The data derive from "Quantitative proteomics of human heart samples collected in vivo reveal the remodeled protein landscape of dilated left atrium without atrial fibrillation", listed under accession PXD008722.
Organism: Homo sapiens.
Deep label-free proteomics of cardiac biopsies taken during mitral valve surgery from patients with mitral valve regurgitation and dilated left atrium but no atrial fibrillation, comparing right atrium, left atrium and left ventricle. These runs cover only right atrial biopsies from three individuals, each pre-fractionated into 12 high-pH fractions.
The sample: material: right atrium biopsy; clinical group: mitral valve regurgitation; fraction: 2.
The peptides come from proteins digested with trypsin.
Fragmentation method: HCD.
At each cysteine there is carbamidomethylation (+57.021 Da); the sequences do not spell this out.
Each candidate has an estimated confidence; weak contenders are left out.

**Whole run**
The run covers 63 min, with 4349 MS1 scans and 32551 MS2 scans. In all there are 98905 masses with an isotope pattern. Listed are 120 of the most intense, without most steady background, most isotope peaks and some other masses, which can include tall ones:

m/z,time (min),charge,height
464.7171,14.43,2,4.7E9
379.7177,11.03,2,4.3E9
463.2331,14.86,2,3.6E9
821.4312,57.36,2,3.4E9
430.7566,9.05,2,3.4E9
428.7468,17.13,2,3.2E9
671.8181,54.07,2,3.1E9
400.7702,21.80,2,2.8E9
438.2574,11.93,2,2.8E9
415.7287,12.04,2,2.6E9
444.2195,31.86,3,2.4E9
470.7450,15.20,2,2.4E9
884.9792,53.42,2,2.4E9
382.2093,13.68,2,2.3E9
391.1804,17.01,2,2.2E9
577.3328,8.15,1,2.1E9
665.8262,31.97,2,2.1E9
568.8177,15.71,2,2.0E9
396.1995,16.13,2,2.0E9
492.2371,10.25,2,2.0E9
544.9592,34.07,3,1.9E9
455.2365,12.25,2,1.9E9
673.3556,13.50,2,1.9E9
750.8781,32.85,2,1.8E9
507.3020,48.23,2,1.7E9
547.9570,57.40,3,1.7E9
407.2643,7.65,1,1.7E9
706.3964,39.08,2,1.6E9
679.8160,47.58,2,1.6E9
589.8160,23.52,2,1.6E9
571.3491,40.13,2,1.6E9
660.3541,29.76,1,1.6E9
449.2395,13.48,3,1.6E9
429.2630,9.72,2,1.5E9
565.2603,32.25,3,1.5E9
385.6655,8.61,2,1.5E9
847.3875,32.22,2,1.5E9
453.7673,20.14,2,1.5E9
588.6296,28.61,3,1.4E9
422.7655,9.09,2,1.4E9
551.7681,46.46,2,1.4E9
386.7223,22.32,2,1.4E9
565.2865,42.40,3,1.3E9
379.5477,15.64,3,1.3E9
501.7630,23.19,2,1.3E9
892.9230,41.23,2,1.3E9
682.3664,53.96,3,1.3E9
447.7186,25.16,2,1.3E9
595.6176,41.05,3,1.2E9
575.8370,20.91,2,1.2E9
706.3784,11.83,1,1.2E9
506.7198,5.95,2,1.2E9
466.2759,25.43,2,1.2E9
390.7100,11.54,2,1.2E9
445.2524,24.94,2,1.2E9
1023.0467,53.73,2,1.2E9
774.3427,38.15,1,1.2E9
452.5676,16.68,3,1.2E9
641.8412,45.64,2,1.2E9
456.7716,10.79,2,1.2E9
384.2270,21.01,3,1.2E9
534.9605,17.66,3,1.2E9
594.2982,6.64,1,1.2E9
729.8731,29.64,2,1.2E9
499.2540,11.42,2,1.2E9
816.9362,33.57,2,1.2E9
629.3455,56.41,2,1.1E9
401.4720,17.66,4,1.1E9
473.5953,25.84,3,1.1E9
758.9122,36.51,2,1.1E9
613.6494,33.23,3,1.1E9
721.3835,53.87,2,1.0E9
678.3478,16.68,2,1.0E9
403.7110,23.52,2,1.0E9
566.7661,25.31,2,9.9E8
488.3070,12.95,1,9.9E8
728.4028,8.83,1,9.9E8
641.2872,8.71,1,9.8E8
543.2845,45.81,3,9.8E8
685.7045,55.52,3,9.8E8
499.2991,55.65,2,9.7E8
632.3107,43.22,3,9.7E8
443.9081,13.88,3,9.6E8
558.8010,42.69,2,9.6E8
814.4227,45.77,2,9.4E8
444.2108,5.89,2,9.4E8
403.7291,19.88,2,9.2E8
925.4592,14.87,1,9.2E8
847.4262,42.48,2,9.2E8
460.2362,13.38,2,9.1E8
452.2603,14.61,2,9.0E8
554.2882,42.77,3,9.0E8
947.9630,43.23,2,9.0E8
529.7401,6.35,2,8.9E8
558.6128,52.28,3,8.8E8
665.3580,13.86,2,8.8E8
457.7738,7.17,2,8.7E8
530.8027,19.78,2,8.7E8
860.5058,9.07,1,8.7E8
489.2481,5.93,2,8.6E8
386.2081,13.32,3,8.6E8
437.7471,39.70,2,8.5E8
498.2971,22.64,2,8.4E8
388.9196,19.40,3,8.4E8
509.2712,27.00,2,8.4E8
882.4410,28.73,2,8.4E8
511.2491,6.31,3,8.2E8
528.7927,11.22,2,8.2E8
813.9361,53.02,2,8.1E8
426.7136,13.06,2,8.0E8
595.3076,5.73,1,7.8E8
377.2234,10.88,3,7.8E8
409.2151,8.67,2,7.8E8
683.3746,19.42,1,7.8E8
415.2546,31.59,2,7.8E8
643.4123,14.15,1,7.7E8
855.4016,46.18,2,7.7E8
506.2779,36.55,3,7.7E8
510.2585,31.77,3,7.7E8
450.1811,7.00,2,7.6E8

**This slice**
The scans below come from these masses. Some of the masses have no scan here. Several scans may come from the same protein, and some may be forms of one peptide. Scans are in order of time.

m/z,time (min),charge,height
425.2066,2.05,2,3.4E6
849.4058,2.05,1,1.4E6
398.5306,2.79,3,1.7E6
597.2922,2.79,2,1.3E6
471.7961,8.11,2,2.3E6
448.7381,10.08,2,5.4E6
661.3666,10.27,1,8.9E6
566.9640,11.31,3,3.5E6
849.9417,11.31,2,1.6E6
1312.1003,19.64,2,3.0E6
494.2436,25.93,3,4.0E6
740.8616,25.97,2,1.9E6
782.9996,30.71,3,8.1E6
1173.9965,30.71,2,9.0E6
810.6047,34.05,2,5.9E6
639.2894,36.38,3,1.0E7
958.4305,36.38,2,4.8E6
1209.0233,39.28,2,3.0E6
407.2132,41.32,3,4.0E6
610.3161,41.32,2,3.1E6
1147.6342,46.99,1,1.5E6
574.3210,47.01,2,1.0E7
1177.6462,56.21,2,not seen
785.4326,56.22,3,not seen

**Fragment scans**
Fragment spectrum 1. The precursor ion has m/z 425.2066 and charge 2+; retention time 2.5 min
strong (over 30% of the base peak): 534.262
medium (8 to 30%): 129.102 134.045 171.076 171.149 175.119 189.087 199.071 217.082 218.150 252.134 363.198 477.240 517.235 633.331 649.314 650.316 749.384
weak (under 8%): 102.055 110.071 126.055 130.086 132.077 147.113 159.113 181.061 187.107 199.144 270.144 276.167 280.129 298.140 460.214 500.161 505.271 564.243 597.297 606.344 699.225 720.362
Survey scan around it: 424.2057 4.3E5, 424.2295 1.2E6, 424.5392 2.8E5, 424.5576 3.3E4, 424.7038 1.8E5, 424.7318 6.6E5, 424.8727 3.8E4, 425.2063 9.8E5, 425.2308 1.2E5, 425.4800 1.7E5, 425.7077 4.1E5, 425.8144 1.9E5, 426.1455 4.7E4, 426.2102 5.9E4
Call: ESVGNSTR
ID confidence: near certain
Protein: Serine/threonine-protein phosphatase 2A activator (PTPA, Q15257)
Ion assignments: y1 175.12; y2 276.17; y3 363.20; y4 477.24; y5 534.26; y6 633.33; y7 720.36; b2 217.08; y4-NH3 460.21; y5-NH3 517.24; b2-H2O 199.07; b3-H2O 298.14; a1 102.06; a2 189.09; internal SV-CO 159.11; internal SV 187.11

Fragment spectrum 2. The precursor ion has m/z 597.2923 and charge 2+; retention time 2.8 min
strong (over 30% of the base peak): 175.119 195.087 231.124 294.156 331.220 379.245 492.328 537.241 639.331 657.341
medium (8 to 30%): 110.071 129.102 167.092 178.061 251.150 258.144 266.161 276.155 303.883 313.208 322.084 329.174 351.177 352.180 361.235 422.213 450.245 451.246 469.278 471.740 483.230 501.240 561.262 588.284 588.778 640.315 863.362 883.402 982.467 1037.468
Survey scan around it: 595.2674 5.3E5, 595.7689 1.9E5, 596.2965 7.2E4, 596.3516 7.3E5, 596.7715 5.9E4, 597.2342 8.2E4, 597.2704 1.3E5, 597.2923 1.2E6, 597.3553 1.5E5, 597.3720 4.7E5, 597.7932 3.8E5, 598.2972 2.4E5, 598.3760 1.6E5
Call: GHVQDPNDRR
ID confidence: near certain
Protein: N-alpha-acetyltransferase 25, NatB auxiliary subunit (NAA25, Q14CX7)
Ion assignments: y1 175.12; y2 331.22; y5 657.34; y5^2+ 329.17; b2 195.09; b3 294.16; b4 422.21; b5 537.24; b8 863.36; y2-H2O 313.21; y5-H2O 639.33; y5-NH3 640.32; y7-NH3 883.40; y8-NH3 982.47; a2 167.09; a3 266.16; prec-H2O^2+ 588.28; prec-NH3^2+ 588.78; internal PNDR 483.23; immonium H 110.07

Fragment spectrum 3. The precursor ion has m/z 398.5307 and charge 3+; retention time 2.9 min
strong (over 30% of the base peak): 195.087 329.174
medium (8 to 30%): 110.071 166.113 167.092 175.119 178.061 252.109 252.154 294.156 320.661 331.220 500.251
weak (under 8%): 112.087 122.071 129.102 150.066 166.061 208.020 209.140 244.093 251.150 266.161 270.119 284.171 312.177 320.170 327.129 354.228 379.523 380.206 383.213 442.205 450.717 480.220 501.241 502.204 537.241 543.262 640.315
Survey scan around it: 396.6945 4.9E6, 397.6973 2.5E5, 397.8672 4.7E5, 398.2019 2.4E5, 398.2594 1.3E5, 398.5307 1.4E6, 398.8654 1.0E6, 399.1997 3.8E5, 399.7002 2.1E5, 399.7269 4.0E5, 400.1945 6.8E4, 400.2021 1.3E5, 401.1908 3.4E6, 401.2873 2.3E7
Same neutral mass as scan 2, in a different charge state and at about the same time. The peaks in common include that scan's b2, b3, b5, y1, y2 and y5^2+.
Call: GHVQDPNDRR
ID confidence: near certain
Protein: N-alpha-acetyltransferase 25, NatB auxiliary subunit (NAA25, Q14CX7)
Ion assignments: y1 175.12; y2 331.22; y2^2+ 166.11; y5^2+ 329.17; y7^2+ 450.72; y8^2+ 500.25; y9^3+ 379.52; b2 195.09; b3 294.16; b5 537.24; y4-NH3 543.26; y5-NH3 640.32; y5-H2O^2+ 320.17; y5-NH3^2+ 320.66; y7-NH3^2+ 442.21; a2 167.09; a3 266.16; internal QD 244.09; internal DPN 327.13; internal HVQD 480.22; immonium H 110.07; immonium R-NH3 112.09

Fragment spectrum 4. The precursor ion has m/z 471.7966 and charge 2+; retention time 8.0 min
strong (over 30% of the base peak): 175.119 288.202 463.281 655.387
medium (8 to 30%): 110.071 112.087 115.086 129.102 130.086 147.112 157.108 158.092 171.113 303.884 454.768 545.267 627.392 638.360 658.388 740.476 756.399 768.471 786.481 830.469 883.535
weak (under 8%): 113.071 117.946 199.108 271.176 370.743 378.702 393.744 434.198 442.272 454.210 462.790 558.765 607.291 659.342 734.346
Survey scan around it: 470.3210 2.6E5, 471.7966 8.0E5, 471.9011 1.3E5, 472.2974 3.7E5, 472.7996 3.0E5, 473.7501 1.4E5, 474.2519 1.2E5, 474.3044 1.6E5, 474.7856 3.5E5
Call: RKQLELR
ID confidence: very likely
Protein: Non-POU domain-containing octamer-binding protein (NONO, Q15233)
Ion assignments: y1 175.12; y2 288.20; y5 658.39; y6 786.48; y6^2+ 393.74; b5 655.39; b6 768.47; y1-H2O 157.11; y1-NH3 158.09; y2-NH3 271.18; b5-NH3 638.36; a5 627.39; a6 740.48; prec-H2O^2+ 462.79; prec-NH3^2+ 463.28; immonium R-NH3 112.09

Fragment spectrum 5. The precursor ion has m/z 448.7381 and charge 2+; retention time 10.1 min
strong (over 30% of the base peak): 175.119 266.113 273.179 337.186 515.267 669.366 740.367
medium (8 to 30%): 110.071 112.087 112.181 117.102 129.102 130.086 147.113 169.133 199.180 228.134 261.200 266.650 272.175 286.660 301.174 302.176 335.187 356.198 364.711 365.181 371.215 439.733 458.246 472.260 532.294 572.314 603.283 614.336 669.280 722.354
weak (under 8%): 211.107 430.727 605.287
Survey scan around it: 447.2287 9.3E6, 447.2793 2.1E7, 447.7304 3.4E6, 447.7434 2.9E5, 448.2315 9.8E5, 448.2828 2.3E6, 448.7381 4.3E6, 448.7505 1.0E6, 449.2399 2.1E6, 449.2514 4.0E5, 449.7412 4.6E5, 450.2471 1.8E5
Call: [Gln->pyro-Glu]-QGPVGSGRR
ID confidence: near certain
Protein: Latent-transforming growth factor beta-binding protein 4 (LTBP4, Q8N2S1)
Ion assignments: y1 175.12; y5 532.29; y5^2+ 266.65; y7^2+ 364.71; b3 266.11; b4 365.18; b8 722.35; y3-NH3 371.22; y4-NH3 458.25; y5-NH3 515.27; y6-NH3 614.34; y7-NH3^2+ 356.20; a4 337.19; prec-H2O^2+ 439.73; immonium R-NH3 112.09

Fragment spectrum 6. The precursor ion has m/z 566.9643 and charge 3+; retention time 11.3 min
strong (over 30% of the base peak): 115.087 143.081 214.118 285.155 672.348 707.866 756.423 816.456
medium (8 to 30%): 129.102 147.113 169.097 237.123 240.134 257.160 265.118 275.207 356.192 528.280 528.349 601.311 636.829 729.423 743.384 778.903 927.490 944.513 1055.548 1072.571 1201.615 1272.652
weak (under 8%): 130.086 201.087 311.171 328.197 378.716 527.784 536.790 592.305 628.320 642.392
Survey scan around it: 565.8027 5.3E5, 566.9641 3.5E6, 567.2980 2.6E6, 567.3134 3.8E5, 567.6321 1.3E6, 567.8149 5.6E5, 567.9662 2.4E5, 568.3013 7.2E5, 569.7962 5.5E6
Call: AAAAAAAEQQSSNGPVKK
ID confidence: near certain
Protein: Beta-sarcoglycan (SGCB, Q16585)
Ion assignments: y1 147.11; y2 275.21; y5 528.35; y6 642.39; y7 729.42; y8 816.46; y9 944.51; y10 1072.57; y10^2+ 536.79; y11 1201.62; y11^2+ 601.31; y12 1272.65; y12^2+ 636.83; y13^2+ 672.35; y14^2+ 707.87; y15^2+ 743.38; y16^2+ 778.90; b2 143.08; b3 214.12; b4 285.16; b5 356.19; y1-H2O 129.10; y1-NH3 130.09; y9-NH3 927.49; y10-NH3 1055.55; y10-H2O^2+ 527.78; y10-NH3^2+ 528.28; y11-H2O^2+ 592.31; y12-NH3^2+ 628.32; a2 115.09; a4 257.16; a5 328.20; internal AE 201.09

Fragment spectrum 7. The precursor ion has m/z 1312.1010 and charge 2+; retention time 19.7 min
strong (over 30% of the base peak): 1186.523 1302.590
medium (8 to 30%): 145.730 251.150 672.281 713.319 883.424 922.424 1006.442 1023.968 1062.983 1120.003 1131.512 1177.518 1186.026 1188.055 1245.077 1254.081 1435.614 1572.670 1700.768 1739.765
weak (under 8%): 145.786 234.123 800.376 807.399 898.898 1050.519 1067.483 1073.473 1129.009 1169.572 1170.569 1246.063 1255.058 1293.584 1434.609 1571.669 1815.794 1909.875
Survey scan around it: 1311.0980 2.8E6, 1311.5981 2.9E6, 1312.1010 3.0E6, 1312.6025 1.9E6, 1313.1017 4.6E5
Call: LHPESKDDKHGSYEDAVHSGALND with an M+2 precursor
ID confidence: very likely
Protein: T-complex protein 1 subunit alpha (TCP1, P17987)
Ion assignments: y7 713.32; y9 883.42; y14 1434.61; y15 1571.67; y22^2+ 1186.03; b2 251.15; b7 807.40; b8 922.42; b9 1050.52; y17-H2O^2+ 898.90; y22-NH3^2+ 1177.52; b10-H2O 1169.57; prec-NH3^2+ 1302.59; internal PESKDD 672.28; b10-H2O isotope 1170.57; y22^2+ isotope 1186.52; y14 isotope 1435.61; y15 isotope 1572.67

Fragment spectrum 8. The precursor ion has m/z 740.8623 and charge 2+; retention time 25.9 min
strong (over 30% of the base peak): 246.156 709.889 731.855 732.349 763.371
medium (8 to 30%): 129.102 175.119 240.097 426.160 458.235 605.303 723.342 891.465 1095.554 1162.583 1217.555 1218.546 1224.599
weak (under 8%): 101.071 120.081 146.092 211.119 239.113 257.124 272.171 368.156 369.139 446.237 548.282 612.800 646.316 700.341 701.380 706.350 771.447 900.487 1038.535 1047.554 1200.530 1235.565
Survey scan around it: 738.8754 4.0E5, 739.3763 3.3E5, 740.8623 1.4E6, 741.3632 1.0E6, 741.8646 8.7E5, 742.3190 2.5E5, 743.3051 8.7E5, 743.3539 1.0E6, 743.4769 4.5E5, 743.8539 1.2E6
Call: QQEGFKGTFPDAR
ID confidence: near certain
Protein: Non-POU domain-containing octamer-binding protein (NONO, Q15233)
Ion assignments: y1 175.12; y2 246.16; y4 458.24; y5 605.30; y6 706.35; y7 763.37; y8 891.47; y8^2+ 446.24; y9 1038.54; y10 1095.55; y10^2+ 548.28; y11 1224.60; y11^2+ 612.80; b2 257.12; b11 1235.57; b2-H2O 239.11; b2-NH3 240.10; b3-H2O 368.16; b3-NH3 369.14; b4-NH3 426.16; b6-H2O 700.34; b11-H2O 1217.56; b11-NH3 1218.55; a1 101.07; prec-H2O^2+ 731.86; prec-NH3^2+ 732.35; immonium F 120.08

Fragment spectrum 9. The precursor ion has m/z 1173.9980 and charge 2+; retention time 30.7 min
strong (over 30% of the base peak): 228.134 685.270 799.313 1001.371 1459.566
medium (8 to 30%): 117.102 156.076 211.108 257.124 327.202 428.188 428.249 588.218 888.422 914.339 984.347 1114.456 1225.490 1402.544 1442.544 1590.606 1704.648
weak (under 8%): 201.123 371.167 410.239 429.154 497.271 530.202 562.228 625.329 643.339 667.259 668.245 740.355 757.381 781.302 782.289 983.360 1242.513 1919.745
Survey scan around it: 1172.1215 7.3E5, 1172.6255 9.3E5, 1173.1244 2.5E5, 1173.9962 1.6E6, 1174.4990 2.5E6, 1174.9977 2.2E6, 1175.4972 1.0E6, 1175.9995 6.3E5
Call: VQVTSQNMGCQISDNPCGNTH
ID confidence: near certain
Protein: Beta-sarcoglycan (SGCB, Q16585)
Ion assignments: y1 156.08; y2 257.12; y3 371.17; y4 428.19; y5 588.22; y6 685.27; y7 799.31; y8 914.34; y9 1001.37; y10 1114.46; y11 1242.51; y12 1402.54; y13 1459.57; y14 1590.61; y15 1704.65; y17 1919.75; b2 228.13; b3 327.20; b4 428.25; b6 643.34; b7 757.38; b8 888.42; y6-H2O 667.26; y6-NH3 668.25; y7-H2O 781.30; y7-NH3 782.29; y9-H2O 983.36; y9-NH3 984.35; y11-NH3 1225.49; y13-NH3 1442.54; b2-NH3 211.11; b4-H2O 410.24; b5-H2O 497.27; b6-H2O 625.33; b7-NH3 740.36; internal VT 201.12; internal NPCG 429.15; internal PCGNT 530.20

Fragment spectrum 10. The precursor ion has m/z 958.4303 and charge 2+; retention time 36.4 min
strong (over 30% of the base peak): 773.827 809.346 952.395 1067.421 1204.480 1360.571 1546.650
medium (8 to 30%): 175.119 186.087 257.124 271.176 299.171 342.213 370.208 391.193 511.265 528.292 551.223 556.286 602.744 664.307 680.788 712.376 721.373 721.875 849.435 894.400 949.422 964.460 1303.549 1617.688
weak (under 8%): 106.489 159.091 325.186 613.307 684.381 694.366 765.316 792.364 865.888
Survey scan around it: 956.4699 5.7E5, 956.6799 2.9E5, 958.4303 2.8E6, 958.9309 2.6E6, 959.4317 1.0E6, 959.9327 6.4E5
Call: GAGLAWGVHDCQLCSER
ID confidence: near certain
Protein: Latent-transforming growth factor beta-binding protein 4 (LTBP4, Q8N2S1)
Ion assignments: y1 175.12; y3 391.19; y4 551.22; y5 664.31; y6 792.36; y7 952.40; y8 1067.42; y9 1204.48; y9^2+ 602.74; y10 1303.55; y11 1360.57; y11^2+ 680.79; y12 1546.65; y12^2+ 773.83; y13 1617.69; y13^2+ 809.35; y14^2+ 865.89; y15^2+ 894.40; b3 186.09; b4 299.17; b5 370.21; b6 556.29; b7 613.31; b8 712.38; b9 849.44; b10 964.46; y12-NH3^2+ 765.32; b8-H2O 694.37; a4 271.18; a5 342.21; a6 528.29; a8 684.38; prec-H2O^2+ 949.42; immonium W 159.09

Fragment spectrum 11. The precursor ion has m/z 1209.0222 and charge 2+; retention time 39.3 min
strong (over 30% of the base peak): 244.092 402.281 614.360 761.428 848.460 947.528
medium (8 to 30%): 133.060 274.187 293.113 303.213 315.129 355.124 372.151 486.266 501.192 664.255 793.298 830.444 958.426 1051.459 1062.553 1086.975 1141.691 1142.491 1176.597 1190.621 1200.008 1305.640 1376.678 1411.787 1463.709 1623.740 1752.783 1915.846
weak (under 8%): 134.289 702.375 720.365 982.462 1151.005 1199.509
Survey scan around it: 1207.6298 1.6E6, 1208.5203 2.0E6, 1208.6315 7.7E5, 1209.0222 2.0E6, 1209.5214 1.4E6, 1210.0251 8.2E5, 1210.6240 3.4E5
Call: DQAGEYECSAENDVSFPDVRK with an M+1 precursor
ID confidence: near certain
Protein: Neuronal growth regulator 1 (NEGR1, Q7Z3B1)
Ion assignments: y2 303.21; y3 402.28; y5 614.36; y6 761.43; y7 848.46; y8 947.53; y9 1062.55; y10 1176.60; y11 1305.64; y12 1376.68; y13 1463.71; y14 1623.74; y15 1752.78; y16 1915.85; y16^2+ 958.43; y18^2+ 1051.46; y19^2+ 1086.98; y20^2+ 1151.01; b2 244.09; b3 315.13; b4 372.15; b5 501.19; b6 664.26; b7 793.30; y7-H2O 830.44; y20-NH3^2+ 1142.49; b4-NH3 355.12; prec-H2O^2+ 1199.51; prec-NH3^2+ 1200.01; internal EY 293.11

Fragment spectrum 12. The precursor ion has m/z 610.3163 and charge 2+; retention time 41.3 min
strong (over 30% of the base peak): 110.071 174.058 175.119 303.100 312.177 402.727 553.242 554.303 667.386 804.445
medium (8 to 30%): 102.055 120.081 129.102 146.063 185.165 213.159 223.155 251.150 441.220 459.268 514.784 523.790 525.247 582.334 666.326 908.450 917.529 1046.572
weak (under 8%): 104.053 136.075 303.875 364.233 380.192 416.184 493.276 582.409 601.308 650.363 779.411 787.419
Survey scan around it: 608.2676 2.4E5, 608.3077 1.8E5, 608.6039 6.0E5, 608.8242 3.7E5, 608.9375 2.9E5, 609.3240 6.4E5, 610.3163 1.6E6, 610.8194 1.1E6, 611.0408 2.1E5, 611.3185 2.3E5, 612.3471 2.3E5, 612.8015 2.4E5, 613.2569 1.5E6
Call: [Acetyl]-MELHILEHR
ID confidence: near certain
Protein: Cytosolic arginine sensor for mTORC1 subunit 1 (CASTOR1, Q8WTX7) (or a close relative)
Ion assignments: y1 175.12; y2 312.18; y3 441.22; y4 554.30; y5 667.39; y6 804.45; y6^2+ 402.73; y7 917.53; y7^2+ 459.27; y8 1046.57; y8^2+ 523.79; b1 174.06; b2 303.10; b3 416.18; b4 553.24; b5 666.33; b6 779.41; b7 908.45; y5-NH3 650.36; y6-NH3 787.42; y8-H2O^2+ 514.78; a1 146.06; a4 525.25; prec-H2O^2+ 601.31; internal LH-CO 223.16; internal LH 251.15; internal LHI 364.23; internal ELH 380.19; internal ELHI 493.28; immonium E 102.06; immonium M 104.05; immonium H 110.07

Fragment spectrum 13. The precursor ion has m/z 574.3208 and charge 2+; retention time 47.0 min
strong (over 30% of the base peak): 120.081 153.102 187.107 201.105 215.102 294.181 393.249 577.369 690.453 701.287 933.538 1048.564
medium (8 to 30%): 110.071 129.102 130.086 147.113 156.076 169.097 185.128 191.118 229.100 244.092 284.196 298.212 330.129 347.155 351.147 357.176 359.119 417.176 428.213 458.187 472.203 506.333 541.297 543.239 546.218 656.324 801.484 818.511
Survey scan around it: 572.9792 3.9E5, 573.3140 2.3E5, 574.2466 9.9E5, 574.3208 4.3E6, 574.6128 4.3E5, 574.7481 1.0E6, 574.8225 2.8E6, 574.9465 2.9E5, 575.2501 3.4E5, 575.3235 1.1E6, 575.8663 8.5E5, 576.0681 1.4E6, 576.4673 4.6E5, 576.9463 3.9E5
Call: VDDQIAIVFK
ID confidence: near certain
Protein: Serine/threonine-protein phosphatase 2A activator (PTPA, Q15257)
Ion assignments: y1 147.11; y2 294.18; y3 393.25; y4 506.33; y5 577.37; y6 690.45; y7 818.51; y8 933.54; y9 1048.56; b2 215.10; b3 330.13; b4 458.19; y1-H2O 129.10; y1-NH3 130.09; y7-NH3 801.48; a2 187.11; internal IA 185.13; internal DQ 244.09; internal AIV 284.20; internal IAI 298.21; internal DQI 357.18; internal DDQ 359.12; internal DQIA 428.21; internal DDQI 472.20; immonium F 120.08

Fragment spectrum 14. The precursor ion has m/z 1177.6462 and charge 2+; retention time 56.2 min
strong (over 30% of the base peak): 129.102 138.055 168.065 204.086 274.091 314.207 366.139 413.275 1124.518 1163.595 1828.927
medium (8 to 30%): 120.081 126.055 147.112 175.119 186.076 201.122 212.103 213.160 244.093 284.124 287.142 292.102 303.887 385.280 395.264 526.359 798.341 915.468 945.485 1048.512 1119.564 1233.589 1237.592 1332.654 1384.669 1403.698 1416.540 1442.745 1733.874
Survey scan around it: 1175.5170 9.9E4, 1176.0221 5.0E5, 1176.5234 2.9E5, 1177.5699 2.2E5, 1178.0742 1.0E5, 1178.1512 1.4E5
Call: SLLVIPNTLAVNAAQ[Deamidated]DSTDLVAK
ID confidence: likely
Protein: T-complex protein 1 subunit alpha (TCP1, P17987), if the peptide is right
Ion assignments: y1 147.11; y10 1048.51; y12 1233.59; y13 1332.65; y14 1403.70; y18 1828.93; b2 201.12; b3 314.21; b4 413.28; b5 526.36; y1-H2O 129.10; b4-H2O 395.26; a4 385.28

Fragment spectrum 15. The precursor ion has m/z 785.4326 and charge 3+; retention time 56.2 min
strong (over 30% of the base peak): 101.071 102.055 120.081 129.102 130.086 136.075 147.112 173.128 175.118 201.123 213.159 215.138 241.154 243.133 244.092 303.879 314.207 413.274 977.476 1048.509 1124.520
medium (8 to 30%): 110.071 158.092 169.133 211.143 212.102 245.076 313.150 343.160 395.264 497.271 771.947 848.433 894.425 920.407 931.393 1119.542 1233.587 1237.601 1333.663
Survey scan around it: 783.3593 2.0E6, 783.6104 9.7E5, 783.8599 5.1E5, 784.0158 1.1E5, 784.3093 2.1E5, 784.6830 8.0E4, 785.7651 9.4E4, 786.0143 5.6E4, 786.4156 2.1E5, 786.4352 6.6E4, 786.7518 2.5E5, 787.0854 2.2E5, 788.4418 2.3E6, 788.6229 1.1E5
Call: SLLVIPNTLAVNAAQ[Deamidated]DSTDLVAK
ID confidence: very likely
Protein: T-complex protein 1 subunit alpha (TCP1, P17987)
Ion assignments: y1 147.11; y8 848.43; y9 977.48; y10 1048.51; y11 1119.54; y12 1233.59; b2 201.12; b3 314.21; b4 413.27; y1-H2O 129.10; y1-NH3 130.09; b4-H2O 395.26; a2 173.13; internal PNT 313.15; internal PNTLA 497.27

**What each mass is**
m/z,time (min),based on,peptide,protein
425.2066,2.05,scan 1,ESVGNSTR,PTPA
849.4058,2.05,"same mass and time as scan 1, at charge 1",ESVGNSTR,PTPA
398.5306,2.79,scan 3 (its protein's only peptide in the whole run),GHVQDPNDRR,NAA25 (rests on one peptide)
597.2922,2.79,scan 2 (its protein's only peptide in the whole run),GHVQDPNDRR,NAA25 (rests on one peptide)
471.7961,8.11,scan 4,RKQLELR,NONO
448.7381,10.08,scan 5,[Gln->pyro-Glu]-QGPVGSGRR,LTBP4
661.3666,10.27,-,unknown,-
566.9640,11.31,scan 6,AAAAAAAEQQSSNGPVKK,SGCB
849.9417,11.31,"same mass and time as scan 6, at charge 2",AAAAAAAEQQSSNGPVKK,SGCB
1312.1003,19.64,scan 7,LHPESKDDKHGSYEDAVHSGALND with an M+2 precursor,TCP1
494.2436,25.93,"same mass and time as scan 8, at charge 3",QQEGFKGTFPDAR,NONO
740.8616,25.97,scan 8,QQEGFKGTFPDAR,NONO
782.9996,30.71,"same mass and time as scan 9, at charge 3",VQVTSQNMGCQISDNPCGNTH,SGCB
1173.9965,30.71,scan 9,VQVTSQNMGCQISDNPCGNTH,SGCB
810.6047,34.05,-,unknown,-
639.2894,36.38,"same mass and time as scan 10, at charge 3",GAGLAWGVHDCQLCSER,LTBP4
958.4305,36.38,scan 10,GAGLAWGVHDCQLCSER,LTBP4
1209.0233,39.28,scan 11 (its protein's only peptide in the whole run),DQAGEYECSAENDVSFPDVRK with an M+1 precursor,NEGR1 (rests on one peptide)
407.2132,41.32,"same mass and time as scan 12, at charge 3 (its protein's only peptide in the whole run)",[Acetyl]-MELHILEHR,CASTOR1 (or a close relative) (rests on one peptide)
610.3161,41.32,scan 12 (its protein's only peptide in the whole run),[Acetyl]-MELHILEHR,CASTOR1 (or a close relative) (rests on one peptide)
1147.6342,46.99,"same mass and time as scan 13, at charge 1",VDDQIAIVFK,PTPA
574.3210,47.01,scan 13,VDDQIAIVFK,PTPA
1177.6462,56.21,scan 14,SLLVIPNTLAVNAAQ[Deamidated]DSTDLVAK (uncertain),"TCP1, if the peptide is right"
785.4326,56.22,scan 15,SLLVIPNTLAVNAAQ[Deamidated]DSTDLVAK,TCP1

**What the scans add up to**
- Scans 1 and 13: 2 peptides of Serine/threonine-protein phosphatase 2A activator (PTPA, Q15257). These scans cover residues 176-183 and 209-218 of its 358 residues.
- Scans 4 and 8: 2 peptides of Non-POU domain-containing octamer-binding protein (NONO, Q15233). These scans cover residues 337-343 and 366-378 of its 471 residues.
- Scans 5 and 10: 2 peptides of Latent-transforming growth factor beta-binding protein 4 (LTBP4, Q8N2S1). These scans cover residues 314-330 and 1173-1181 of its 1624 residues.
- Scans 6 and 9: 2 peptides of Beta-sarcoglycan (SGCB, Q16585). These scans cover residues 3-20 and 298-318 of its 318 residues.
- Scans 7 and 15: 2 peptides of T-complex protein 1 subunit alpha (TCP1, P17987). These scans cover residues 444-466 and 533-556 of its 556 residues. Scan 14 may belong here too.